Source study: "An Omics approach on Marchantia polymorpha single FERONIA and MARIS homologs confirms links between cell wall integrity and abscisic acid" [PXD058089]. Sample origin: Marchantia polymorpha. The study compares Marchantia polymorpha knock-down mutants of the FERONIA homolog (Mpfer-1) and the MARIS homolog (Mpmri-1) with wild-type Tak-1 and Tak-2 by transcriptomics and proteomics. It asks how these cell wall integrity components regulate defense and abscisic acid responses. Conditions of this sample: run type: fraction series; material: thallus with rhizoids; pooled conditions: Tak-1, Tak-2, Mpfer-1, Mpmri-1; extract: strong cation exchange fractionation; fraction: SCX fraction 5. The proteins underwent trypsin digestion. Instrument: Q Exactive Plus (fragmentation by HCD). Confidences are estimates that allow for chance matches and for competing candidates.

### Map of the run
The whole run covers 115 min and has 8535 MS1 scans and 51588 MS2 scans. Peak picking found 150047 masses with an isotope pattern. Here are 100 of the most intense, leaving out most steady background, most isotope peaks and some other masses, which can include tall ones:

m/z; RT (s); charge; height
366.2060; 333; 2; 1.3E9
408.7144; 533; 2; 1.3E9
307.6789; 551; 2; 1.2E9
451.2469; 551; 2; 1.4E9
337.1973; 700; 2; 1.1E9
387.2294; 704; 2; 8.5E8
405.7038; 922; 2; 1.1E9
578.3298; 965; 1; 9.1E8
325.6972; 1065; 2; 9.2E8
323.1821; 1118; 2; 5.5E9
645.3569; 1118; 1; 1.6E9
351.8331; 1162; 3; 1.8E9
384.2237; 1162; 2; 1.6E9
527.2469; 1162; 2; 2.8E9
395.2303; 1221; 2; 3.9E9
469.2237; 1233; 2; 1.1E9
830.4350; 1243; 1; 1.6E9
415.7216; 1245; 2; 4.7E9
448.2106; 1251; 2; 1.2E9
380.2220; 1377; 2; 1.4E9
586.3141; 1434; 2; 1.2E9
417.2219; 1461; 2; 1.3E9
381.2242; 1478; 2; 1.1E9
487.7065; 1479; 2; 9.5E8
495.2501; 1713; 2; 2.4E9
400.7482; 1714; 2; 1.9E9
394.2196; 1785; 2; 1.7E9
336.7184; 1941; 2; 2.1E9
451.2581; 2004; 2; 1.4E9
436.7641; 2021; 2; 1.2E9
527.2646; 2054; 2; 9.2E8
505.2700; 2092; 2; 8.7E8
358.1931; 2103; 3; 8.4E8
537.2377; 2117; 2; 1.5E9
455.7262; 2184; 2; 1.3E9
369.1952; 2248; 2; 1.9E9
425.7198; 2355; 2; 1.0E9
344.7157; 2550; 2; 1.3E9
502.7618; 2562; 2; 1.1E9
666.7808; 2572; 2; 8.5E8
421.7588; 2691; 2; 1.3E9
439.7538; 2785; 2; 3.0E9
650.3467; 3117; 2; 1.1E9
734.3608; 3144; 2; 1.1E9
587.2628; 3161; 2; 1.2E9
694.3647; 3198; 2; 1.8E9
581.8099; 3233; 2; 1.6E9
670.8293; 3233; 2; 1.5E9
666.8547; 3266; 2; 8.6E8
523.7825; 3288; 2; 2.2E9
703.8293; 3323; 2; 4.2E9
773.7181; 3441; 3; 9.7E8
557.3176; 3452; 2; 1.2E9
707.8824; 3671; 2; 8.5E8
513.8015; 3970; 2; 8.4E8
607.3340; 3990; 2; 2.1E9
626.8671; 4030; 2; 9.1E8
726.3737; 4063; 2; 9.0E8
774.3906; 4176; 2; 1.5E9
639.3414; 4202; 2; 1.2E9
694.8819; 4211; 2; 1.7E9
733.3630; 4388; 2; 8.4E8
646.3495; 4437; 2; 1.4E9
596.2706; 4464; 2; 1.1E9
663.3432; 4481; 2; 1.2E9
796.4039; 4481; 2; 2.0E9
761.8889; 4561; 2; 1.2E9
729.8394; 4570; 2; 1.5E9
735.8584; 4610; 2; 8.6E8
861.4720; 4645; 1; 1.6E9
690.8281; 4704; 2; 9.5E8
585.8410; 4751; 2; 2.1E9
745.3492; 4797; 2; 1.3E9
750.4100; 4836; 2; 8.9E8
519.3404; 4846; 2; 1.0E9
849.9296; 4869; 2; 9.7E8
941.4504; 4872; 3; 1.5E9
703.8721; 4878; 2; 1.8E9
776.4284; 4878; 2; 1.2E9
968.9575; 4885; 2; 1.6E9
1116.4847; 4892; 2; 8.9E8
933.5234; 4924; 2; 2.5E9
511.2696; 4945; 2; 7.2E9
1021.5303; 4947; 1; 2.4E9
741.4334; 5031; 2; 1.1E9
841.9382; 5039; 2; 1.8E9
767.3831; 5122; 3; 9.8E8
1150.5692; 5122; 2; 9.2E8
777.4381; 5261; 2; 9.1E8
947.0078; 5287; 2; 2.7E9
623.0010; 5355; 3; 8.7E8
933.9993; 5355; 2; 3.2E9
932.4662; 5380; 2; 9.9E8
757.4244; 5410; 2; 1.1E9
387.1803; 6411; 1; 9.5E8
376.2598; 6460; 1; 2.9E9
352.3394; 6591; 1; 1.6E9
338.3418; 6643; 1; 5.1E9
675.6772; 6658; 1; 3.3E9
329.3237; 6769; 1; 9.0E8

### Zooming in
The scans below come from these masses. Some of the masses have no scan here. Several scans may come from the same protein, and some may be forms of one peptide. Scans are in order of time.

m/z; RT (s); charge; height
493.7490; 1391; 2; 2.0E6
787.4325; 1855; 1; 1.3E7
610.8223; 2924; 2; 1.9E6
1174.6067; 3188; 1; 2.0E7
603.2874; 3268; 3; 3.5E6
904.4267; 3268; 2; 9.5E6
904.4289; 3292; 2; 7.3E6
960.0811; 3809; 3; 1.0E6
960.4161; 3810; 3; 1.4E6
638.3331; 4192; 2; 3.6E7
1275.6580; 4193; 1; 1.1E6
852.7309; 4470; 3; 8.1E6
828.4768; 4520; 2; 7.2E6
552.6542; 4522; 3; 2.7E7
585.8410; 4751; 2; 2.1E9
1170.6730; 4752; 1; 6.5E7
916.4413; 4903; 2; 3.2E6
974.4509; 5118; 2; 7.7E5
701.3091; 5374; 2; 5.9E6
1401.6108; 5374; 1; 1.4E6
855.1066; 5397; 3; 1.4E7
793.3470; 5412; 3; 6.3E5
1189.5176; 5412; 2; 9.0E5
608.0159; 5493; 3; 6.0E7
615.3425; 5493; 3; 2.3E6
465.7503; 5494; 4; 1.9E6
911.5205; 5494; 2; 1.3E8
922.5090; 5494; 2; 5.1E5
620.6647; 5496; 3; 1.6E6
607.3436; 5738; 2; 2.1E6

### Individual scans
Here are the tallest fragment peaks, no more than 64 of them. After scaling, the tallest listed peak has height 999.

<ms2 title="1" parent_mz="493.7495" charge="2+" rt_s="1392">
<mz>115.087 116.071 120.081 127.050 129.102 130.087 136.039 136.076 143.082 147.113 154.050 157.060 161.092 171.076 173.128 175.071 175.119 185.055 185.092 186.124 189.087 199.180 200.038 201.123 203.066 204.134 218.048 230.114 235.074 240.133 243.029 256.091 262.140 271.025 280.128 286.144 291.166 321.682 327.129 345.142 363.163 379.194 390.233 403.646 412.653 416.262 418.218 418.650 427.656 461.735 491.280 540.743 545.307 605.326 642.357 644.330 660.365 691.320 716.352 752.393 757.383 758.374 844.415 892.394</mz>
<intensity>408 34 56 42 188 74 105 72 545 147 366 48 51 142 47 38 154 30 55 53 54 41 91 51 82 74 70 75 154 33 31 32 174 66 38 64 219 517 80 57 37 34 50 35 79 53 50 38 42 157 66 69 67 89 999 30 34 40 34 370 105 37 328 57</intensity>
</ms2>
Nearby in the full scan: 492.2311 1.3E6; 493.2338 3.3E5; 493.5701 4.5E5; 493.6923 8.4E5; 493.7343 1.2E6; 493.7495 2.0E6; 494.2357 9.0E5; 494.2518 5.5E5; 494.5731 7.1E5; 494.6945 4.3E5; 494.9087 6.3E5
Sequences that fit:
#1 AASDPEQLR [very high]
Interpreted peaks:
| m/z | ion |
|---|---|
| 115.087 | a2 |
| 143.082 | b2 |
| 175.071 | internal SD-CO |
| 175.119 | y1 |
| 185.055 | internal SD-H2O |
| 203.066 | internal SD |
| 230.114 | b3 |
| 321.682 | y5(2+) |
| 327.129 | b4-H2O |
| 345.142 | b4 |
| 379.194 | y6(2+) |
| 416.262 | y3 |
| 545.307 | y4 |
| 642.357 | y5 |
| 757.383 | y6 |
| 844.415 | y7 |

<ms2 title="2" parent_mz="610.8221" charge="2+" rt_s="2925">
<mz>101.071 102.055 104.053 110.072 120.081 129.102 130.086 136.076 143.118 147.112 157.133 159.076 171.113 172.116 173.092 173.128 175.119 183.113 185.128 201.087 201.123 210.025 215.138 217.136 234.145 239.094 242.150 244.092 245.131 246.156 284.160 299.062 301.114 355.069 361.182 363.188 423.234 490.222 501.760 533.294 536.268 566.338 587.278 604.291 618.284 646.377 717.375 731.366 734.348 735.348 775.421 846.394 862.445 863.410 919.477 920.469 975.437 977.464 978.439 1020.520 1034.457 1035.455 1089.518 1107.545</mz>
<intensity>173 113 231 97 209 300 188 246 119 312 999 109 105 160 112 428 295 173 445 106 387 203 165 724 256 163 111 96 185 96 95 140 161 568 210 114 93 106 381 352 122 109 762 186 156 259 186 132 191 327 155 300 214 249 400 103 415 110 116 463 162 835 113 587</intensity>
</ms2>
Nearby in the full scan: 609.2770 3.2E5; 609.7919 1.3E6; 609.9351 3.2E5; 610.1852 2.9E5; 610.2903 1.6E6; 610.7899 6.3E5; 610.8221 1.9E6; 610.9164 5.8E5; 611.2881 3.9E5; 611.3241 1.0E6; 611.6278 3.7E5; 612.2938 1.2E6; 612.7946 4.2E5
Sequences that fit:
#1 ISTGSELGLESK [very high]
Interpreted peaks:
| m/z | ion |
|---|---|
| 102.055 | Imm-E |
| 129.102 | y1-H2O |
| 130.086 | y1-NH3 |
| 147.112 | y1 |
| 173.128 | a2 |
| 183.113 | b2-H2O |
| 201.123 | b2 |
| 234.145 | y2 |
| 284.160 | b3-H2O |
| 363.188 | y3 |
| 501.760 | y10-H2O(2+) |
| 533.294 | y5 |
| 646.377 | y6 |
| 775.421 | y7 |
| 862.445 | y8 |
| 919.477 | y9 |
| 1020.520 | y10 |
| 1107.545 | y11 |
Probably mixed in: ALGDQFPEGER/2 at m/z 609.79, with y1 175.119, b2 185.128, b3 242.150, y3 361.182, y4 490.222, y5 587.278, y6 734.348, y9 1034.457

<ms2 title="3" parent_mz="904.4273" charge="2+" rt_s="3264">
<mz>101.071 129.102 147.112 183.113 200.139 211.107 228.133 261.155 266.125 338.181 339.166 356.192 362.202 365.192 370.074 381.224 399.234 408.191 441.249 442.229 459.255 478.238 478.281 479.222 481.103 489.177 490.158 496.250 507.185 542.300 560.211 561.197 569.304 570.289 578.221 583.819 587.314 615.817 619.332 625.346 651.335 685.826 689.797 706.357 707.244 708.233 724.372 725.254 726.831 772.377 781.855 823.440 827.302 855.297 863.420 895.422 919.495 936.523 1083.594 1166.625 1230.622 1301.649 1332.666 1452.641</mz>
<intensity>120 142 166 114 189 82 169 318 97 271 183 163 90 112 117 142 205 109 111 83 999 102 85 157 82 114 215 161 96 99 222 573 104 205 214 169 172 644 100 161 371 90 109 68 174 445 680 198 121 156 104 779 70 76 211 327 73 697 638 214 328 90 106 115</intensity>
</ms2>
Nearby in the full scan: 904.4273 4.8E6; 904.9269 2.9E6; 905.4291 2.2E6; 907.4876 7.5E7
Sequences that fit:
#1 QVQC[+47.9847]AM[+15.9949]FIVHQPTNK [high]
Interpreted peaks:
| m/z | ion |
|---|---|
| 101.071 | a1 |
| 129.102 | y1-H2O |
| 147.112 | y1 |
| 200.139 | a2 |
| 211.107 | b2-NH3 |
| 228.133 | b2 |
| 261.155 | y2 |
| 266.125 | internal HQ |
| 338.181 | b3-H2O |
| 339.166 | b3-NH3 |
| 356.192 | b3 |
| 362.202 | y3 |
| 365.192 | internal VHQ |
| 370.074 | internal C[+47.9847]AM[+15.9949] |
| 408.191 | internal M[+15.9949]FI |
| 441.249 | y4-H2O |
| 442.229 | y4-NH3 |
| 459.255 | y4 |
| 489.177 | b4-H2O |
| 490.158 | b4-NH3 |
| 507.185 | b4 |
| 542.300 | y9(2+) |
| 560.211 | b5-H2O |
| 561.197 | b5-NH3 |
| 569.304 | y5-H2O |
| 570.289 | y5-NH3 |
| 578.221 | b5 |
| 583.819 | y10-CH4SO(2+) |
| 587.314 | y5 |
| 615.817 | y10(2+) |
| 619.332 | y11-CH4SO(2+) |
| 651.335 | y11(2+) |
| 706.357 | y6-H2O |
| 707.244 | b6-H2O |
| 708.233 | b6-NH3 |
| 724.372 | y6 |
| 725.254 | b6 |
| 726.831 | y12(2+) |
| 781.855 | y13-H2O(2+) |
| 823.440 | y7 |
| 855.297 | b7-NH3 |
| 895.422 | prec-H2O(2+) |
| 919.495 | y8-NH3 |
| 936.523 | y8 |
| 1083.594 | y9 |
| 1166.625 | y10-CH4SO |
| 1230.622 | y10 |

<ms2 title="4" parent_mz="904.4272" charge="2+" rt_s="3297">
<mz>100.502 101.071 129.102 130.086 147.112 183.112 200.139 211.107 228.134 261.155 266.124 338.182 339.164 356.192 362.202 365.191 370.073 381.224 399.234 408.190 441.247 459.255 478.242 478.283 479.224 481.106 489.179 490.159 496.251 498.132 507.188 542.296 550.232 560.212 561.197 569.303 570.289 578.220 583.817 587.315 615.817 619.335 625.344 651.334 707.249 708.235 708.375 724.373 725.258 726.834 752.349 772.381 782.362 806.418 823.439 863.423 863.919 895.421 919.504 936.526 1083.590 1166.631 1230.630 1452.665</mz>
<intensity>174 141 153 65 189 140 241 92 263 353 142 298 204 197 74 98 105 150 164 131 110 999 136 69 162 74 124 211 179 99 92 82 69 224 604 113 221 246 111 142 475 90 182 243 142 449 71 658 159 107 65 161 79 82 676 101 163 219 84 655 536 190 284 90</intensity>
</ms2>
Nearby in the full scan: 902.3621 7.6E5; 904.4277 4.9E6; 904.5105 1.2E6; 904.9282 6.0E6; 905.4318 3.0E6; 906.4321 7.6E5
Same precursor as scan 3. Shared peaks include that scan's y7, y8, y9, y9(2+), y10, y10(2+), y11(2+) and y12(2+).
Sequences that fit:
#1 QVQC[+47.9847]AM[+15.9949]FIVHQPTNK [high]
Interpreted peaks:
| m/z | ion |
|---|---|
| 101.071 | a1 |
| 129.102 | y1-H2O |
| 130.086 | y1-NH3 |
| 147.112 | y1 |
| 200.139 | a2 |
| 211.107 | b2-NH3 |
| 228.134 | b2 |
| 261.155 | y2 |
| 266.124 | internal HQ |
| 338.182 | b3-H2O |
| 339.164 | b3-NH3 |
| 356.192 | b3 |
| 362.202 | y3 |
| 365.191 | internal VHQ |
| 370.073 | internal C[+47.9847]AM[+15.9949] |
| 441.247 | y4-H2O |
| 459.255 | y4 |
| 489.179 | b4-H2O |
| 490.159 | b4-NH3 |
| 498.132 | internal QC[+47.9847]AM[+15.9949] |
| 507.188 | b4 |
| 542.296 | y9(2+) |
| 560.212 | b5-H2O |
| 561.197 | b5-NH3 |
| 569.303 | y5-H2O |
| 570.289 | y5-NH3 |
| 578.220 | b5 |
| 583.817 | y10-CH4SO(2+) |
| 587.315 | y5 |
| 615.817 | y10(2+) |
| 619.335 | y11-CH4SO(2+) |
| 651.334 | y11(2+) |
| 707.249 | b6-H2O |
| 708.235 | b6-NH3 |
| 724.373 | y6 |
| 725.258 | b6 |
| 726.834 | y12(2+) |
| 806.418 | y7-NH3 |
| 823.439 | y7 |
| 895.421 | prec-H2O(2+) |
| 919.504 | y8-NH3 |
| 936.526 | y8 |
| 1083.590 | y9 |
| 1166.631 | y10-CH4SO |
| 1230.630 | y10 |
| 1452.665 | y12 |

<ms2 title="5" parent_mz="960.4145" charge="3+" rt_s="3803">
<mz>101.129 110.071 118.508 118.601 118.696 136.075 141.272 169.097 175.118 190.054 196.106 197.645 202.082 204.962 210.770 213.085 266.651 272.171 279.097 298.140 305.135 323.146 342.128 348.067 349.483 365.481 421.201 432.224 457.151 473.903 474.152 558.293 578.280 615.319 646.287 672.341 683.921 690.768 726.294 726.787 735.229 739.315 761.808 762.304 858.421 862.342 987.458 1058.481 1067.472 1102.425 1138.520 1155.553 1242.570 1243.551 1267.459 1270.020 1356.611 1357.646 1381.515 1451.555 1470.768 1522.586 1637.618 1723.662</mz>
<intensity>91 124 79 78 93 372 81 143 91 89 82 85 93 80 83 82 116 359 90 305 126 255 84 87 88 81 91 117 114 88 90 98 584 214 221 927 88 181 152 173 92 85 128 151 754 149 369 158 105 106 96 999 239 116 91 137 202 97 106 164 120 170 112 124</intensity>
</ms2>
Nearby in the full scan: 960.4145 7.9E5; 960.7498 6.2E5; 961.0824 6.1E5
Sequences that fit:
#1 NAHPPEPDEDYDAANSPAEWGGGQTPR as its M+1 isotope [very high]
Interpreted peaks:
| m/z | ion |
|---|---|
| 110.071 | Imm-H |
| 136.075 | Imm-Y |
| 169.097 | internal PA |
| 175.118 | y1 |
| 202.082 | internal NS |
| 213.085 | internal PD |
| 272.171 | y2 |
| 279.097 | internal DY |
| 298.140 | internal PAE |
| 305.135 | b3-H2O |
| 323.146 | b3 |
| 342.128 | internal EPD |
| 421.201 | y8-NH3(2+) |
| 558.293 | y5 |
| 578.280 | y11(2+) |
| 615.319 | y6 |
| 646.287 | b6 |
| 672.341 | y7 |
| 690.768 | b12(2+) |
| 726.294 | b13(2+) |
| 761.808 | b14(2+) |
| 762.304 | b14(2+) iso1 |
| 858.421 | y8 |
| 862.342 | b16(2+) |
| 987.458 | y9 |
| 1058.481 | y10 |
| 1102.425 | b10 |
| 1138.520 | y11-NH3 |
| 1155.553 | y11 |
| 1242.570 | y12 |
| 1270.020 | y24-NH3(2+) |
| 1356.611 | y13 |
| 1451.555 | b13 |
| 1522.586 | b14 |
| 1723.662 | b16 |

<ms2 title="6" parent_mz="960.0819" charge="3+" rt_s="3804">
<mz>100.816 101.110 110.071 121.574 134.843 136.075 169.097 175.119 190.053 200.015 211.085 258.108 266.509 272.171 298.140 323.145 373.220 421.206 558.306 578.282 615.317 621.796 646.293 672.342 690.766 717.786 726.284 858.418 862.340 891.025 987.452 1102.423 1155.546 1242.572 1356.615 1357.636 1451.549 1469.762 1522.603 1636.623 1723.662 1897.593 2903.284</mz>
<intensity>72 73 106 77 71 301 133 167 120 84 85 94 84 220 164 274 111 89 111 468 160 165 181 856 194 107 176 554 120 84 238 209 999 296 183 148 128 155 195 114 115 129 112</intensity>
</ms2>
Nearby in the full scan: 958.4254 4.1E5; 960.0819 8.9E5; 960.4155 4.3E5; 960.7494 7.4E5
Sequences that fit:
#1 NAHPPEPDEDYDAANSPAEWGGGQTPR [very high]
Interpreted peaks:
| m/z | ion |
|---|---|
| 110.071 | Imm-H |
| 136.075 | Imm-Y |
| 169.097 | internal PA |
| 175.119 | y1 |
| 258.108 | internal DAA |
| 272.171 | y2 |
| 298.140 | internal PAE |
| 323.145 | b3 |
| 373.220 | y3 |
| 421.206 | y8-NH3(2+) |
| 558.306 | y5 |
| 578.282 | y11(2+) |
| 615.317 | y6 |
| 621.796 | y12(2+) |
| 646.293 | b6 |
| 672.342 | y7 |
| 690.766 | b12(2+) |
| 717.786 | b13-NH3(2+) |
| 726.284 | b13(2+) |
| 858.418 | y8 |
| 862.340 | b16(2+) |
| 987.452 | y9 |
| 1102.423 | b10 |
| 1155.546 | y11 |
| 1242.572 | y12 |
| 1356.615 | y13 |
| 1451.549 | b13 |
| 1522.603 | b14 |
| 1636.623 | b15 |
| 1723.662 | b16 |

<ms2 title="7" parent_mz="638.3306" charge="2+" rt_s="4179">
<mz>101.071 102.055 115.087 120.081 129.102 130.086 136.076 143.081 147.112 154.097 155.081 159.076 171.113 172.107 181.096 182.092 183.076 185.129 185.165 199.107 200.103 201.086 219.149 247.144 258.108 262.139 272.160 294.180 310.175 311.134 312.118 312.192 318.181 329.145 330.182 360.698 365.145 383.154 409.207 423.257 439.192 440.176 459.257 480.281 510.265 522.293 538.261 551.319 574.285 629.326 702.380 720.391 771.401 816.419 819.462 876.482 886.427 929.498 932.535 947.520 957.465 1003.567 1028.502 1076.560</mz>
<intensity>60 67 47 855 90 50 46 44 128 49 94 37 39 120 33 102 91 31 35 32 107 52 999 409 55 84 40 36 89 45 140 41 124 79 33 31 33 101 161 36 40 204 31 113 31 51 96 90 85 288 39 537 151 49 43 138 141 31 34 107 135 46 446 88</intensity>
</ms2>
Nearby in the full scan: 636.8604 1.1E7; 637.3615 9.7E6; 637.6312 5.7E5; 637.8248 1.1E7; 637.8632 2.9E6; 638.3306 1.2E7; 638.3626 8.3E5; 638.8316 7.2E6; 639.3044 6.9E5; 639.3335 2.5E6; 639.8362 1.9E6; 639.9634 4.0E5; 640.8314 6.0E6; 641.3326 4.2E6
Sequences that fit:
#1 QAEAGVPTIFDK [very high]
Interpreted peaks:
| m/z | ion |
|---|---|
| 101.071 | a1 |
| 102.055 | Imm-E |
| 120.081 | Imm-F |
| 129.102 | y1-H2O |
| 130.086 | y1-NH3 |
| 147.112 | y1 |
| 171.113 | internal PT-CO |
| 172.107 | a2 |
| 181.096 | internal PT-H2O |
| 182.092 | b2-H2O |
| 183.076 | b2-NH3 |
| 199.107 | internal PT |
| 200.103 | b2 |
| 201.086 | internal AE |
| 258.108 | internal EAG |
| 262.139 | y2 |
| 294.180 | internal PTI-H2O |
| 311.134 | b3-H2O |
| 312.118 | b3-NH3 |
| 312.192 | internal PTI |
| 329.145 | b3 |
| 360.698 | y6(2+) |
| 383.154 | b4-NH3 |
| 409.207 | y3 |
| 439.192 | b5-H2O |
| 440.176 | b5-NH3 |
| 459.257 | internal PTIF |
| 522.293 | y4 |
| 538.261 | b6-H2O |
| 574.285 | internal PTIFD |
| 629.326 | prec-H2O(2+) |
| 702.380 | y6-H2O |
| 720.391 | y6 |
| 819.462 | y7 |
| 876.482 | y8 |
| 947.520 | y9 |
| 1076.560 | y10 |

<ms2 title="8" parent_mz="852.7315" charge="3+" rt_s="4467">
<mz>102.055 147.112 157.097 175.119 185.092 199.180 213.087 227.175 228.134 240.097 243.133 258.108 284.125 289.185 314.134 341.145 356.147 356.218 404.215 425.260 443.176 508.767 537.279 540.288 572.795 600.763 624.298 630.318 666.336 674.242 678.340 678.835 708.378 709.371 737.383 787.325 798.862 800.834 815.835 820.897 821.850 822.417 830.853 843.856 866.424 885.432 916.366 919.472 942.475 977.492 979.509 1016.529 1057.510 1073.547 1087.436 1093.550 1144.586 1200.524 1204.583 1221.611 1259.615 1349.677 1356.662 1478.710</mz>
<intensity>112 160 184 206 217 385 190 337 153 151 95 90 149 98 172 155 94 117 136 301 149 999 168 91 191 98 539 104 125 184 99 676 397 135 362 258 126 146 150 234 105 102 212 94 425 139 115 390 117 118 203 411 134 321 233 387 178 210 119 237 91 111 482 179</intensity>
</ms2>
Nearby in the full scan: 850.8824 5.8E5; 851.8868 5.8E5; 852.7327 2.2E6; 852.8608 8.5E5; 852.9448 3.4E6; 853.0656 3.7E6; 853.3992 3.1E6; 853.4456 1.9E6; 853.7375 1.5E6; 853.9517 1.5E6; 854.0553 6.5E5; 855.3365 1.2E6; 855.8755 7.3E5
Sequences that fit:
#1 SPEEC[+57.0215]AIEGNLPDAGPPNPADHLR [very high]
Interpreted peaks:
| m/z | ion |
|---|---|
| 102.055 | Imm-E |
| 157.097 | a2 |
| 175.119 | y1 |
| 185.092 | b2 |
| 213.087 | internal PD |
| 228.134 | internal NL |
| 243.133 | internal IE |
| 284.125 | internal PDA |
| 314.134 | b3 |
| 341.145 | internal PDAG |
| 356.147 | internal PEE |
| 425.260 | y3 |
| 443.176 | b4 |
| 508.767 | y9(2+) |
| 537.279 | y10(2+) |
| 540.288 | y4 |
| 572.795 | y11(2+) |
| 674.242 | b6 |
| 678.835 | y13(2+) |
| 708.378 | y6 |
| 787.325 | b7 |
| 822.417 | y7 |
| 885.432 | y17(2+) |
| 916.366 | b8 |
| 919.472 | y8 |
| 977.492 | y19(2+) |
| 1016.529 | y9 |
| 1057.510 | y20(2+) |
| 1073.547 | y10 |
| 1087.436 | b10 |
| 1144.586 | y11 |
| 1200.524 | b11 |
| 1259.615 | y12 |
| 1356.662 | y13 |
Probably mixed in: LLEQQNLEIGYDAAK/2 at m/z 852.94, with y1 147.112, b2 227.175, y3 289.185, b3 356.218, y4 404.215, y6 624.298, y7 737.383, y8 866.424, y9 979.509, y10 1093.550, y11 1221.611, y13 1478.710

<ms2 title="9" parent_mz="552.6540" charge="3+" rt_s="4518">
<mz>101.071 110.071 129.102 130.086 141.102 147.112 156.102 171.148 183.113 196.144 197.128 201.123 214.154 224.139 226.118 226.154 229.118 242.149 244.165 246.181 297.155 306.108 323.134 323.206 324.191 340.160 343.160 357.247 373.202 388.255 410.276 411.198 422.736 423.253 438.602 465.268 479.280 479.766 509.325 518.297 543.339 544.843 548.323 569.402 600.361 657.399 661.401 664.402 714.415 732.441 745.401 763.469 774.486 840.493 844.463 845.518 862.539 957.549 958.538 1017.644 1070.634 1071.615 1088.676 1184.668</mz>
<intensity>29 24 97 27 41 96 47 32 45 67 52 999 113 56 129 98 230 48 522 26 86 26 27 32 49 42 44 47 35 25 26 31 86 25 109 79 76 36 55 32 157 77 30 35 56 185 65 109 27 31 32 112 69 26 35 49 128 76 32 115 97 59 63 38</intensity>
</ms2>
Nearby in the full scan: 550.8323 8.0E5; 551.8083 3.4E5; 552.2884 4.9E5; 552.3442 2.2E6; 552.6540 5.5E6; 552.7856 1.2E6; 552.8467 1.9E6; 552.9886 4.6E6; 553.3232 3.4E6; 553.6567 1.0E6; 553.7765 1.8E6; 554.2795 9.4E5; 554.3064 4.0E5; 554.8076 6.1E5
Sequences that fit:
#1 DINPQAPTHIVIIPK [very high]
Interpreted peaks:
| m/z | ion |
|---|---|
| 101.071 | Imm-Q |
| 110.071 | Imm-H |
| 129.102 | y1-H2O |
| 130.086 | y1-NH3 |
| 147.112 | y1 |
| 201.123 | a2 |
| 226.118 | internal PQ |
| 226.154 | y2-H2O |
| 229.118 | b2 |
| 244.165 | y2 |
| 297.155 | internal PQA |
| 340.160 | internal NPQ |
| 343.160 | b3 |
| 357.247 | y3 |
| 410.276 | y7(2+) |
| 411.198 | internal NPQA |
| 438.602 | y12(3+) |
| 509.325 | y9(2+) |
| 544.843 | y10(2+) |
| 569.402 | y5 |
| 600.361 | y11-NH3(2+) |
| 657.399 | y12(2+) |
| 661.401 | internal PTHIVI |
| 714.415 | y13(2+) |
| 1017.644 | y9 |
| 1088.676 | y10 |
Probably mixed in: QIVVIYAAVK/2 at m/z 552.34, with b2 242.149, y2 246.181, y4 388.255, y6 664.402, y7 763.469, y8 862.539

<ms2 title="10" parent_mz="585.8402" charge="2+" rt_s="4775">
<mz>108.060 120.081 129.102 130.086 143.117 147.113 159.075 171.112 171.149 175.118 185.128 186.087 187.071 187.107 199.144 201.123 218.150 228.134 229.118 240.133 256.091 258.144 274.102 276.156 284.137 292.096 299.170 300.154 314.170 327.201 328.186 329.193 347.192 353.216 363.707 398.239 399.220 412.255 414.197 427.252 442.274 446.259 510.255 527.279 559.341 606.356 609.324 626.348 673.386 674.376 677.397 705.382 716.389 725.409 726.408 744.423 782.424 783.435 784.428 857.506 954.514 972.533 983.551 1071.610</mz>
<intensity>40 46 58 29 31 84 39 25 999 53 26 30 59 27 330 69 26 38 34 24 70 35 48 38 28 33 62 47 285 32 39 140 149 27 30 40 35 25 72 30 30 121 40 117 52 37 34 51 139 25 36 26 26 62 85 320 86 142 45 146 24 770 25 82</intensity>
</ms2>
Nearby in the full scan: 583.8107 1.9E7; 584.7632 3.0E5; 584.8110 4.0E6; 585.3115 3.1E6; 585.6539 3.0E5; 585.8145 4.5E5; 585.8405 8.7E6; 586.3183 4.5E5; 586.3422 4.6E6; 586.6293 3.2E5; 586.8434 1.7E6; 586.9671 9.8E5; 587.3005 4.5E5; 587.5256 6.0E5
Sequences that fit:
#1 VVDLANLVAEK [very high]
Interpreted peaks:
| m/z | ion |
|---|---|
| 129.102 | y1-H2O |
| 130.086 | y1-NH3 |
| 143.117 | internal VA-CO |
| 147.113 | y1 |
| 171.112 | internal VA |
| 171.149 | a2 |
| 185.128 | internal LA |
| 186.087 | internal AN |
| 199.144 | b2 |
| 201.123 | internal DL-CO |
| 228.134 | internal NL |
| 229.118 | internal DL |
| 258.144 | y2-H2O |
| 276.156 | y2 |
| 299.170 | internal LAN |
| 300.154 | internal DLA |
| 314.170 | b3 |
| 327.201 | internal NLV |
| 328.186 | internal VDL |
| 347.192 | y3 |
| 363.707 | y7-H2O(2+) |
| 398.239 | internal ANLV |
| 399.220 | internal VDLA |
| 412.255 | internal LANL |
| 414.197 | internal DLAN |
| 427.252 | b4 |
| 446.259 | y4 |
| 559.341 | y5 |
| 673.386 | y6 |
| 726.408 | y7-H2O |
| 744.423 | y7 |
| 857.506 | y8 |
| 954.514 | y9-H2O |
| 972.533 | y9 |
| 1071.610 | y10 |

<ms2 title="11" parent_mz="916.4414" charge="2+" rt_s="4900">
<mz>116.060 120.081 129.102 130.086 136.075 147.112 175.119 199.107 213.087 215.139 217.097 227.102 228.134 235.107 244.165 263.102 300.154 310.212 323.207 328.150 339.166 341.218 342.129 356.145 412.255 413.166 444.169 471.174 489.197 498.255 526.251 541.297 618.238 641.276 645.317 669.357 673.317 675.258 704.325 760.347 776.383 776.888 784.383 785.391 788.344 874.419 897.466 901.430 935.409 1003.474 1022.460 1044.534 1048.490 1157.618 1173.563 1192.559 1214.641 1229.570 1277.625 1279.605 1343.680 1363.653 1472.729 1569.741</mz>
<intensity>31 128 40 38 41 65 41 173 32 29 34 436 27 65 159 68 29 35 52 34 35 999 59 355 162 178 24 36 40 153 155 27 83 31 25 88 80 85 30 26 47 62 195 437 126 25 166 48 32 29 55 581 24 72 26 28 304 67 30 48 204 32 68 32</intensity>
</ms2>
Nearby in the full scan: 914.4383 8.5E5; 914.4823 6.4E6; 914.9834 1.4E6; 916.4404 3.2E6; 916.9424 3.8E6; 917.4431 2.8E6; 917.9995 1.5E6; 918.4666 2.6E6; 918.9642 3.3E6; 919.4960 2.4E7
Sequences that fit:
#1 FDPEEGIFIDQEAPPK [very high]
Interpreted peaks:
| m/z | ion |
|---|---|
| 120.081 | Imm-F |
| 129.102 | y1-H2O |
| 130.086 | y1-NH3 |
| 147.112 | y1 |
| 199.107 | internal PE-CO |
| 213.087 | internal DP |
| 227.102 | internal PE |
| 235.107 | a2 |
| 244.165 | y2 |
| 263.102 | b2 |
| 300.154 | internal EGI |
| 323.207 | y3-H2O |
| 341.218 | y3 |
| 342.129 | internal DPE |
| 356.145 | internal PEE |
| 412.255 | y4 |
| 413.166 | internal PEEG |
| 444.169 | internal DQEA |
| 471.174 | internal DPEE |
| 489.197 | b4 |
| 526.251 | internal PEEGI |
| 541.297 | y5 |
| 618.238 | b5 |
| 669.357 | y6 |
| 673.317 | internal PEEGIF |
| 675.258 | b6 |
| 760.347 | a7 |
| 776.383 | y14-H2O(2+) |
| 776.888 | y14-H2O(2+) iso1 |
| 784.383 | y7 |
| 785.391 | y14(2+) |
| 788.344 | b7 |
| 897.466 | y8 |
| 935.409 | b8 |
| 1044.534 | y9 |
| 1048.490 | b9 |
| 1157.618 | y10 |
| 1214.641 | y11 |
| 1343.680 | y12 |
| 1472.729 | y13 |

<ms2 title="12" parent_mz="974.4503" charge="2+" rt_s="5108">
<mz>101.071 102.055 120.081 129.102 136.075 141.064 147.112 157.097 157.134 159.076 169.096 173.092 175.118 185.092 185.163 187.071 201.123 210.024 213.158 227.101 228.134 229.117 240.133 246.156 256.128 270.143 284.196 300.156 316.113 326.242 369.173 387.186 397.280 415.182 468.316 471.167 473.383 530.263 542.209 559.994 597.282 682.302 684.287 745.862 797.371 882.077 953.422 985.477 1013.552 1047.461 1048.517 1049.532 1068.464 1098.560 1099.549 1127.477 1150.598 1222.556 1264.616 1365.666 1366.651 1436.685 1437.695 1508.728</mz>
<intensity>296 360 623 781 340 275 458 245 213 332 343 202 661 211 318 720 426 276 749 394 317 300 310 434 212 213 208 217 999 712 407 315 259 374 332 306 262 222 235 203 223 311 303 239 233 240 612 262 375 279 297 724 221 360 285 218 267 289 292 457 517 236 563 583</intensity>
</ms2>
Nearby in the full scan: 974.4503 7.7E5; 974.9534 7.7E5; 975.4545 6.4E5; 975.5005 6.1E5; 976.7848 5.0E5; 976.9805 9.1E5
Sequences that fit: no peptide assigned

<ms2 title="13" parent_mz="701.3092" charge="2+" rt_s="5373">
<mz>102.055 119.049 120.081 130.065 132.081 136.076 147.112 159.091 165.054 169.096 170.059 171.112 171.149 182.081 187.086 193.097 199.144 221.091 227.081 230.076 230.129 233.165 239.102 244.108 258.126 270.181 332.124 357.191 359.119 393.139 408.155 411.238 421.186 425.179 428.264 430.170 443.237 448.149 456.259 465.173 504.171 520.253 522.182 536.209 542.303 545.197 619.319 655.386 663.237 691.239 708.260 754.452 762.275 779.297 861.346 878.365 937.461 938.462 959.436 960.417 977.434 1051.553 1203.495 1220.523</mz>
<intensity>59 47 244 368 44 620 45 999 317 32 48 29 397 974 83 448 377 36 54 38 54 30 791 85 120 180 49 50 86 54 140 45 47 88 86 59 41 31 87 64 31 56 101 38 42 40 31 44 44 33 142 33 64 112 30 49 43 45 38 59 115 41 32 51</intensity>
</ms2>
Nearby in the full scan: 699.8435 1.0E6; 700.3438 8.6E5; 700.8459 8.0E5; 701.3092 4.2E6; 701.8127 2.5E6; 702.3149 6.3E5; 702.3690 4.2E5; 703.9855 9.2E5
Sequences that fit:
#1 VVAWYDNEWGY [very high]
Interpreted peaks:
| m/z | ion |
|---|---|
| 102.055 | Imm-E |
| 136.076 | Imm-Y |
| 159.091 | Imm-W |
| 171.112 | internal VA |
| 171.149 | a2 |
| 182.081 | y1 |
| 199.144 | b2 |
| 221.091 | y2-H2O |
| 230.076 | internal DN |
| 230.129 | internal AW-CO |
| 239.102 | y2 |
| 244.108 | internal WG |
| 258.126 | internal AW |
| 270.181 | b3 |
| 357.191 | internal VAW |
| 359.119 | internal DNE |
| 393.139 | internal YDN |
| 421.186 | internal AWY |
| 425.179 | y3 |
| 428.264 | a4 |
| 430.170 | internal NEW |
| 456.259 | b4 |
| 465.173 | internal WYD |
| 520.253 | internal VAWY |
| 522.182 | internal YDNE |
| 536.209 | y4-H2O |
| 545.197 | internal DNEW |
| 619.319 | b5 |
| 977.434 | b8 |
| 1220.523 | b10 |

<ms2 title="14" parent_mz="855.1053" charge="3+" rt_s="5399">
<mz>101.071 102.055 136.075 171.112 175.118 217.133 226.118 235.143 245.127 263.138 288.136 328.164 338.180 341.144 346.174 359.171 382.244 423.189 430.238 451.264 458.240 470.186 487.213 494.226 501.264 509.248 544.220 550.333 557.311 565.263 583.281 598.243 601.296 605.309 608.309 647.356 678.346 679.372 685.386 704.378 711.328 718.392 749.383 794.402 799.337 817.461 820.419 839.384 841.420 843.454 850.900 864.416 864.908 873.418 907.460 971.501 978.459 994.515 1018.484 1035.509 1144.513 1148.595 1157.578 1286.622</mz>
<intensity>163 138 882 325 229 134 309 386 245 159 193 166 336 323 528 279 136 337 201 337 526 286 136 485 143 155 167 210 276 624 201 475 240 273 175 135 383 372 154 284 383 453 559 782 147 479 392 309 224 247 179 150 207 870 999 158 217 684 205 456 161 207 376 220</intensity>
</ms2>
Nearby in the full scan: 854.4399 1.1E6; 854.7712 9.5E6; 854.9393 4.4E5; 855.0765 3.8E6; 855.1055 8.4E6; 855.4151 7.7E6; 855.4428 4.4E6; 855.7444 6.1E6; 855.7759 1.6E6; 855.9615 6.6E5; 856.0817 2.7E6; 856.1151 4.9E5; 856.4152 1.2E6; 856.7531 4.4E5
Sequences that fit: unidentified
Part of the spectrum fits: YVPFTPGTPSTEEYSLDEVIYR/3 at m/z 855.08, with y1 175.118, b2 263.138, y2 338.180, y3 451.264, y4 550.333, b5 608.309, y6 794.402, y8 994.515, y9 1157.578, y10 1286.622

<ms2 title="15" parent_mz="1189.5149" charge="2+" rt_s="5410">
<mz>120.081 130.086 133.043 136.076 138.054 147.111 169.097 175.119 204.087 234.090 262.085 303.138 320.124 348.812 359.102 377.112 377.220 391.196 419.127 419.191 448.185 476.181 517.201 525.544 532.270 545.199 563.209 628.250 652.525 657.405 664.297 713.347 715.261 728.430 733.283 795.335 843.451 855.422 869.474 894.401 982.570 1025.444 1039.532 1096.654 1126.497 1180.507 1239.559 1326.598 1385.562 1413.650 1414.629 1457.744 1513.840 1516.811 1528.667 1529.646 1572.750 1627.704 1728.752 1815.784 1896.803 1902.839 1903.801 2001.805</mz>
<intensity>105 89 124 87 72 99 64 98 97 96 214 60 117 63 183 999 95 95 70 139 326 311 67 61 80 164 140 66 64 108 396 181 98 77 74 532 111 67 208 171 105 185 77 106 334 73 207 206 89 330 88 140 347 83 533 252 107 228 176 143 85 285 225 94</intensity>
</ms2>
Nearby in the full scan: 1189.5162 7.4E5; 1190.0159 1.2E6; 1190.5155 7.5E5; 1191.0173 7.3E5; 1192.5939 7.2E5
Sequences that fit:
#1 C[+57.0215]TDVSSTVDSSLTMVMGDDMVK [very high]
Interpreted peaks:
| m/z | ion |
|---|---|
| 130.086 | y1-NH3 |
| 133.043 | a1 |
| 147.111 | y1 |
| 234.090 | a2 |
| 262.085 | b2 |
| 359.102 | b3-H2O |
| 377.112 | b3 |
| 377.220 | y3 |
| 448.185 | a4 |
| 476.181 | b4 |
| 545.199 | b5-H2O |
| 563.209 | b5 |
| 664.297 | y6 |
| 733.283 | b7-H2O |
| 795.335 | y7 |
| 894.401 | y8 |
| 1025.444 | y9 |
| 1126.497 | y10 |
| 1180.507 | prec-H2O(2+) |
| 1239.559 | y11 |
| 1326.598 | y12 |
| 1413.650 | y13 |
| 1528.667 | y14 |
| 1728.752 | y16 |
| 1815.784 | y17 |
| 1902.839 | y18 |
| 2001.805 | b19 |

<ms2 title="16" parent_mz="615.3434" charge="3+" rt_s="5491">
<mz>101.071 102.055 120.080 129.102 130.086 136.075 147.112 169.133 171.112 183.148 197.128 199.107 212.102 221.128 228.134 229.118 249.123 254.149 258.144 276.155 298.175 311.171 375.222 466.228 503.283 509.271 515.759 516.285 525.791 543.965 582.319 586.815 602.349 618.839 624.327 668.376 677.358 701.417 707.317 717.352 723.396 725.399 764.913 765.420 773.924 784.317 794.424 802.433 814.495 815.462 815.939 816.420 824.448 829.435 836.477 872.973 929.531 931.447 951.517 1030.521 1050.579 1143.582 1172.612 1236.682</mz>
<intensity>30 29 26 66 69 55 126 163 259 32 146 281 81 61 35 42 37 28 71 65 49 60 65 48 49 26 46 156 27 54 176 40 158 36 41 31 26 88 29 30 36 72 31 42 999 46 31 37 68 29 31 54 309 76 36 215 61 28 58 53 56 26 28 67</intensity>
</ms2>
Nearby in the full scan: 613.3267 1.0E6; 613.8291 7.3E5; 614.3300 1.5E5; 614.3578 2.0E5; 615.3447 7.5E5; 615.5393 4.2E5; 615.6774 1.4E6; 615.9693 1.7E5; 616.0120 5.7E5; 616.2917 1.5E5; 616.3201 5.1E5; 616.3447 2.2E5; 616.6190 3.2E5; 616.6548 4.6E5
Sequences that fit:
#1 VPTPNVSVVDLVVQVEK with a sodium ion in place of a proton (+21.982 Da); the site is not settled [high]
Interpreted peaks:
| m/z | ion |
|---|---|
| 101.071 | Imm-Q |
| 102.055 | Imm-E |
| 129.102 | y1-H2O |
| 130.086 | y1-NH3 |
| 147.112 | y1 |
| 169.133 | a2 |
| 171.112 | internal PT-CO |
| 197.128 | b2 |
| 199.107 | internal PT |
| 212.102 | internal PN |
| 228.134 | internal VQ |
| 229.118 | internal VE |
| 258.144 | y2-H2O |
| 276.155 | y2 |
| 298.175 | b3 |
| 311.171 | internal PNV |
| 375.222 | y3 |
| 503.283 | y4 |
| 509.271 | b5 |
| 516.285 | y14(3+) |
| 525.791 | y9(2+) |
| 582.319 | y16(3+) |
| 602.349 | y5 |
| 618.839 | y11(2+) |
| 668.376 | y12(2+) |
| 677.358 | b7-H2O |
| 701.417 | y6 |
| 725.399 | y13(2+) |
| 764.913 | y14-H2O(2+) |
| 765.420 | y14-H2O(2+) iso1 |
| 773.924 | y14(2+) |
| 814.495 | y7 |
| 815.939 | y15-NH3(2+) |
| 824.448 | y15(2+) |
| 872.973 | y16(2+) |
| 951.517 | y8 |
| 1030.521 | b10 |
| 1050.579 | y9 |
| 1236.682 | y11 |

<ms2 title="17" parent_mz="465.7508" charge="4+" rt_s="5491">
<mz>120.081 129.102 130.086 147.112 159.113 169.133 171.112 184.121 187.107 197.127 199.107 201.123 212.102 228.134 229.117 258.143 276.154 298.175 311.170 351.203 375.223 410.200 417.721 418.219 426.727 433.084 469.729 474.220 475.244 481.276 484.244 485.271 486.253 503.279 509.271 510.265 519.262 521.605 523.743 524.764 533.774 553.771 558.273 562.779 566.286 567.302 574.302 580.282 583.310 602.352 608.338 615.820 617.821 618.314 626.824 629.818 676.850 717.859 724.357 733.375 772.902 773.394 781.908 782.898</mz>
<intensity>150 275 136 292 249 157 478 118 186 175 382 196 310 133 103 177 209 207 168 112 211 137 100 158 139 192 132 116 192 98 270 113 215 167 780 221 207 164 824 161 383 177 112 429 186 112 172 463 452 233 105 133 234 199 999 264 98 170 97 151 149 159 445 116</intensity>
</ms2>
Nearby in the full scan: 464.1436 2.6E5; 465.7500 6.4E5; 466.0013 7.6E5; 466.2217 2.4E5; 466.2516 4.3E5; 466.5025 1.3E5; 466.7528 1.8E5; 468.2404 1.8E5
Compared with scan 16, this peptide measures about 15.97 Da heavier. Recurring here: scan 16's b2, b3, b5, y1, y2, y3, y4 and y5. Moved by the same mass, divided by the ion's charge: that scan's y9(2+) to 533.774, y11(2+) to 626.824, y13(2+) to 733.375, y14(2+) to 781.908.
Sequences that fit:
#1 VPTPNVSVVDLVVQVEK with a calcium ion in place of two protons (+37.947 Da) (unlocalised) [high]
Interpreted peaks:
| m/z | ion |
|---|---|
| 129.102 | y1-H2O |
| 130.086 | y1-NH3 |
| 147.112 | y1 |
| 159.113 | internal VS-CO |
| 169.133 | a2 |
| 171.112 | internal PT-CO |
| 187.107 | internal VS |
| 197.127 | b2 |
| 199.107 | internal PT |
| 201.123 | internal VE-CO |
| 212.102 | internal PN |
| 228.134 | internal VQ |
| 229.117 | internal VE |
| 258.143 | y2-H2O |
| 276.154 | y2 |
| 298.175 | b3 |
| 311.170 | internal PNV |
| 375.223 | y3 |
| 410.200 | internal PTPN |
| 481.276 | a5 |
| 484.244 | y8(2+) |
| 485.271 | y4-H2O |
| 486.253 | y4-NH3 |
| 503.279 | y4 |
| 509.271 | b5 |
| 524.764 | y9-H2O(2+) |
| 533.774 | y9(2+) |
| 574.302 | y10-H2O(2+) |
| 583.310 | y10(2+) |
| 602.352 | y5 |
| 608.338 | b6 |
| 617.821 | y11-H2O(2+) |
| 618.314 | y11-NH3(2+) |
| 626.824 | y11(2+) |
| 733.375 | y13(2+) |
| 772.902 | y14-H2O(2+) |
| 773.394 | y14-NH3(2+) |
| 781.908 | y14(2+) |

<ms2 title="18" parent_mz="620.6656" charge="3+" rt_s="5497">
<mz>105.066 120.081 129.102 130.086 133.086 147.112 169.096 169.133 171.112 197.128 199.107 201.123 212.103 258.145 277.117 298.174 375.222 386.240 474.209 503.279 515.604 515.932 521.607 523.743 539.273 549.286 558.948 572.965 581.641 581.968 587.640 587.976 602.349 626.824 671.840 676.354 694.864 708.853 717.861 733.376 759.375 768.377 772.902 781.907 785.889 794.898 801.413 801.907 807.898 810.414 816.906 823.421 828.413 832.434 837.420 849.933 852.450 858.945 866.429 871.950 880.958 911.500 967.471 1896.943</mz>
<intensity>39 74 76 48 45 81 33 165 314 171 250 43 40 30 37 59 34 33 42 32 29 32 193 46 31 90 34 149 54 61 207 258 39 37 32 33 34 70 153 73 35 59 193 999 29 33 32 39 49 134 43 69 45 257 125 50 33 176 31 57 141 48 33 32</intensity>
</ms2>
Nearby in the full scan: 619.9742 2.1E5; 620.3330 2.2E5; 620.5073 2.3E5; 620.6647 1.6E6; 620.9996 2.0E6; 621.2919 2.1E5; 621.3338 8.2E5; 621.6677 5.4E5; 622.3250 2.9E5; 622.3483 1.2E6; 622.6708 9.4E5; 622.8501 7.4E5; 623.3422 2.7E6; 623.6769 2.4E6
Same neutral mass as scan 17, in a different charge state and at about the same time. Shared peaks include scan 17's b3, y1, y3, y4, y5, y11(2+), y13(2+) and y14(2+).
Sequences that fit:
#1 VPTPNVSVVDLVVQVEK with a calcium ion in place of two protons (+37.947 Da) (unlocalised) [high]
Interpreted peaks:
| m/z | ion |
|---|---|
| 129.102 | y1-H2O |
| 130.086 | y1-NH3 |
| 147.112 | y1 |
| 169.133 | a2 |
| 171.112 | internal PT-CO |
| 197.128 | b2 |
| 199.107 | internal PT |
| 212.103 | internal PN |
| 258.145 | y2-H2O |
| 298.174 | b3 |
| 375.222 | y3 |
| 503.279 | y4 |
| 521.607 | y14(3+) |
| 587.640 | y16(3+) |
| 587.976 | y16(3+) iso1 |
| 602.349 | y5 |
| 626.824 | y11(2+) |
| 676.354 | y12(2+) |
| 733.376 | y13(2+) |
| 772.902 | y14-H2O(2+) |
| 781.907 | y14(2+) |
| 823.421 | y15-H2O(2+) |
| 832.434 | y15(2+) |
| 871.950 | y16-H2O(2+) |
| 880.958 | y16(2+) |
| 967.471 | y8 |

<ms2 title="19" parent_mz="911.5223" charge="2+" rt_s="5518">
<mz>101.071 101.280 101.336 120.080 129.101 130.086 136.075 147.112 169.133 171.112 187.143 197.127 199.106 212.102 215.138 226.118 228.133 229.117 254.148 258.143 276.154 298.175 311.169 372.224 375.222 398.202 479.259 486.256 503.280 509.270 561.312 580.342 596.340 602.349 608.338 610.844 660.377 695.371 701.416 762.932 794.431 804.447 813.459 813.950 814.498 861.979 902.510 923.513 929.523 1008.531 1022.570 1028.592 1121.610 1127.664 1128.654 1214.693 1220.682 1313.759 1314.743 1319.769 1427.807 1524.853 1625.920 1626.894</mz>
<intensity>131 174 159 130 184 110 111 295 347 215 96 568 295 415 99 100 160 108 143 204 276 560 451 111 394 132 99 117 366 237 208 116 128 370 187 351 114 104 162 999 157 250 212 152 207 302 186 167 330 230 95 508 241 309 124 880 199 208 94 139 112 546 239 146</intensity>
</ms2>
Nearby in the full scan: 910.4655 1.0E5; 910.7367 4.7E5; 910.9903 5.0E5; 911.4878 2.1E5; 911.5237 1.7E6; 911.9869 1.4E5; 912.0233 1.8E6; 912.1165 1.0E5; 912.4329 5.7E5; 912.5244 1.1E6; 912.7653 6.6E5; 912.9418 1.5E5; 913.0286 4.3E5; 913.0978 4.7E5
Compared with scan 16, this peptide measures about 21.98 Da lighter. Shared peaks include scan 16's b5, y1, y2, y3, y4, y5, y6 and y7. Moved by the same mass, divided by the ion's charge: scan 16's b10 to 1008.531, y8 to 929.523, y9 to 1028.592, y11 to 1214.693, y14(2+) to 762.932.
Sequences that fit:
#1 VPTPNVSVVDLVVQVEK [very high]
Interpreted peaks:
| m/z | ion |
|---|---|
| 101.071 | Imm-Q |
| 129.101 | y1-H2O |
| 130.086 | y1-NH3 |
| 147.112 | y1 |
| 169.133 | a2 |
| 171.112 | internal PT-CO |
| 197.127 | b2 |
| 199.106 | internal PT |
| 212.102 | internal PN |
| 228.133 | internal VQ |
| 229.117 | internal DL |
| 258.143 | y2-H2O |
| 276.154 | y2 |
| 298.175 | b3 |
| 311.169 | internal PNV |
| 375.222 | y3 |
| 398.202 | internal PNVS |
| 486.256 | y4-NH3 |
| 503.280 | y4 |
| 509.270 | b5 |
| 580.342 | a6 |
| 596.340 | internal PNVSVV |
| 602.349 | y5 |
| 608.338 | b6 |
| 695.371 | b7 |
| 701.416 | y6 |
| 762.932 | y14(2+) |
| 794.431 | b8 |
| 804.447 | y15-H2O(2+) |
| 813.459 | y15(2+) |
| 814.498 | y7 |
| 861.979 | y16(2+) |
| 902.510 | prec-H2O(2+) |
| 929.523 | y8 |
| 1008.531 | b10 |
| 1028.592 | y9 |
| 1121.610 | b11 |
| 1127.664 | y10 |
| 1214.693 | y11 |
| 1220.682 | b12 |
| 1313.759 | y12 |
| 1427.807 | y13 |
| 1524.853 | y14 |

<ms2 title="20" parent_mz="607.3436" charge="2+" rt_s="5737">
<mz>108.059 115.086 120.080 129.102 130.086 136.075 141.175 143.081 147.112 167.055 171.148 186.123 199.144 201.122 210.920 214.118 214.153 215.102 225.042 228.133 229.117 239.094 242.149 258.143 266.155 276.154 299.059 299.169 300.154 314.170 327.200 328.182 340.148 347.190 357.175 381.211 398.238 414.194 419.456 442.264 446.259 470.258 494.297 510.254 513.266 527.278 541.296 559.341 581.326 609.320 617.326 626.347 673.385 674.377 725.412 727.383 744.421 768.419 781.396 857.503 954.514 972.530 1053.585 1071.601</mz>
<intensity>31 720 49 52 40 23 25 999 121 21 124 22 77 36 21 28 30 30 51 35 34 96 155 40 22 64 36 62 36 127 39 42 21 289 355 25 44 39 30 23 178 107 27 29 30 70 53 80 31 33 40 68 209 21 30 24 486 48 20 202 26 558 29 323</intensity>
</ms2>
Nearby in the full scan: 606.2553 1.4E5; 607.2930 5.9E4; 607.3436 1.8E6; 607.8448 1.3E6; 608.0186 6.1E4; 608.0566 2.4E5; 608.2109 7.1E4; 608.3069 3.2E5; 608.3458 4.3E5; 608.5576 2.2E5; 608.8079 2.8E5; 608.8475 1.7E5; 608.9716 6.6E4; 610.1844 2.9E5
Compared with scan 10, this peptide measures about 43.01 Da heavier. The peaks in common include that scan's y3, y4, y5, y6, y7, y8, y9 and y10. Shifted by that mass: scan 10's b2 to 242.149, b3 to 357.175, b4 to 470.258.
Sequences that fit:
#1 [+43.0058]-VVDLANLVAEK [high]
Interpreted peaks:
| m/z | ion |
|---|---|
| 115.086 | a1 |
| 129.102 | y1-H2O |
| 130.086 | y1-NH3 |
| 143.081 | b1 |
| 147.112 | y1 |
| 201.122 | internal DL-CO |
| 214.153 | a2 |
| 215.102 | internal VD |
| 228.133 | internal NL |
| 229.117 | internal DL |
| 242.149 | b2 |
| 258.143 | y2-H2O |
| 276.154 | y2 |
| 299.169 | internal LAN |
| 300.154 | internal DLA |
| 327.200 | internal NLV |
| 347.190 | y3 |
| 357.175 | b3 |
| 398.238 | internal ANLV |
| 414.194 | internal DLAN |
| 442.264 | a4 |
| 446.259 | y4 |
| 470.258 | b4 |
| 541.296 | b5 |
| 559.341 | y5 |
| 673.385 | y6 |
| 744.421 | y7 |
| 768.419 | b7 |
| 857.503 | y8 |
| 954.514 | y9-H2O |
| 972.530 | y9 |
| 1053.585 | y10-H2O |
| 1071.601 | y10 |

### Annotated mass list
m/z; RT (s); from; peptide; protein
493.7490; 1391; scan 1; AASDPEQLR; Plant heme peroxidase family profile domain-containing protein (A0A176VQC6)
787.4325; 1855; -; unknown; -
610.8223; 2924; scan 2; ISTGSELGLESK; S-acyltransferase (A0A176W6X7)
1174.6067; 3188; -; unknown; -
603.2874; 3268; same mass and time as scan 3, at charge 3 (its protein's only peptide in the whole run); QVQC[+47.9847]AM[+15.9949]FIVHQPTNK; RBCS (rests on one peptide)
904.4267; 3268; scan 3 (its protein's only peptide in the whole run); QVQC[+47.9847]AM[+15.9949]FIVHQPTNK; RBCS (rests on one peptide)
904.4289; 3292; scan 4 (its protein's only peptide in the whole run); QVQC[+47.9847]AM[+15.9949]FIVHQPTNK; RBCS (rests on one peptide)
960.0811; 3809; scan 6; NAHPPEPDEDYDAANSPAEWGGGQTPR; S-acyltransferase (A0A176W6X7)
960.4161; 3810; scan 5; NAHPPEPDEDYDAANSPAEWGGGQTPR as its M+1 isotope; S-acyltransferase (A0A176W6X7)
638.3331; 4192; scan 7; QAEAGVPTIFDK; HIT domain-containing protein (A0A176W4B2)
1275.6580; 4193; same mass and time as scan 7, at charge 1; QAEAGVPTIFDK; HIT domain-containing protein (A0A176W4B2)
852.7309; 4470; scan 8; SPEEC[+57.0215]AIEGNLPDAGPPNPADHLR; Plant heme peroxidase family profile domain-containing protein (A0A176VQC6)
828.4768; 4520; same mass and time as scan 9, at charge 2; DINPQAPTHIVIIPK; HIT domain-containing protein (A0A176W4B2)
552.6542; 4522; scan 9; DINPQAPTHIVIIPK; HIT domain-containing protein (A0A176W4B2)
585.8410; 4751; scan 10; VVDLANLVAEK; Glyceraldehyde-3-phosphate dehydrogenase (A0A176W4W7)
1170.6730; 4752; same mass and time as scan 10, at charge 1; VVDLANLVAEK; Glyceraldehyde-3-phosphate dehydrogenase (A0A176W4W7)
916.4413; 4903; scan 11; FDPEEGIFIDQEAPPK; Plant heme peroxidase family profile domain-containing protein (A0A176VQC6)
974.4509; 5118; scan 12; unknown; -
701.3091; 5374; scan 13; VVAWYDNEWGY; Glyceraldehyde-3-phosphate dehydrogenase (A0A176W4W7)
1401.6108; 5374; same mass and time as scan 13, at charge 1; VVAWYDNEWGY; Glyceraldehyde-3-phosphate dehydrogenase (A0A176W4W7)
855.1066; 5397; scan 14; unknown; -
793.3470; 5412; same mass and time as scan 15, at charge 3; C[+57.0215]TDVSSTVDSSLTMVMGDDMVK; Glyceraldehyde-3-phosphate dehydrogenase (A0A176W4W7)
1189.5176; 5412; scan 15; C[+57.0215]TDVSSTVDSSLTMVMGDDMVK; Glyceraldehyde-3-phosphate dehydrogenase (A0A176W4W7)
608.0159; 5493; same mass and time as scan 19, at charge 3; VPTPNVSVVDLVVQVEK; Glyceraldehyde-3-phosphate dehydrogenase (A0A176W4W7)
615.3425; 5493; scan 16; VPTPNVSVVDLVVQVEK with a sodium ion in place of a proton (+21.982 Da) (unlocalised); Glyceraldehyde-3-phosphate dehydrogenase (A0A176W4W7)
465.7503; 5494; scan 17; VPTPNVSVVDLVVQVEK with a calcium ion in place of two protons (+37.947 Da) (unlocalised); Glyceraldehyde-3-phosphate dehydrogenase (A0A176W4W7)
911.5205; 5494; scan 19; VPTPNVSVVDLVVQVEK; Glyceraldehyde-3-phosphate dehydrogenase (A0A176W4W7)
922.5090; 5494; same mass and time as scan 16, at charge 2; VPTPNVSVVDLVVQVEK with a sodium ion in place of a proton (+21.982 Da); the site is not settled; Glyceraldehyde-3-phosphate dehydrogenase (A0A176W4W7)
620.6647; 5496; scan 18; VPTPNVSVVDLVVQVEK + a calcium ion in place of two protons (+37.947 Da) (site open); Glyceraldehyde-3-phosphate dehydrogenase (A0A176W4W7)
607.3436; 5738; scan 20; [+43.0058]-VVDLANLVAEK; Glyceraldehyde-3-phosphate dehydrogenase (A0A176W4W7)

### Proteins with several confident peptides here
- Scans 1, 8 and 11: 3 peptides of Plant heme peroxidase family profile domain-containing protein (AXG93_4697s1380, A0A176VQC6). These scans cover residues 324-332, 443-466 and 539-554 of its 586 residues.
- Scans 2, 5 and 6: 2 peptides of S-acyltransferase (AXG93_115s1640, A0A176W6X7). These scans cover residues 448-474 and 714-725 of its 791 residues.
- Scans 7 and 9: 2 peptides of HIT domain-containing protein (AXG93_3459s1110, A0A176W4B2). These scans cover residues 76-87 and 109-123 of its 199 residues.
- Scans 10, 13, 15, 16, 17, 18, 19 and 20: 4 peptides of Glyceraldehyde-3-phosphate dehydrogenase (AXG93_4577s1050, A0A176W4W7). These scans cover residues 302-318, 355-387 and 391-401 of its 405 residues.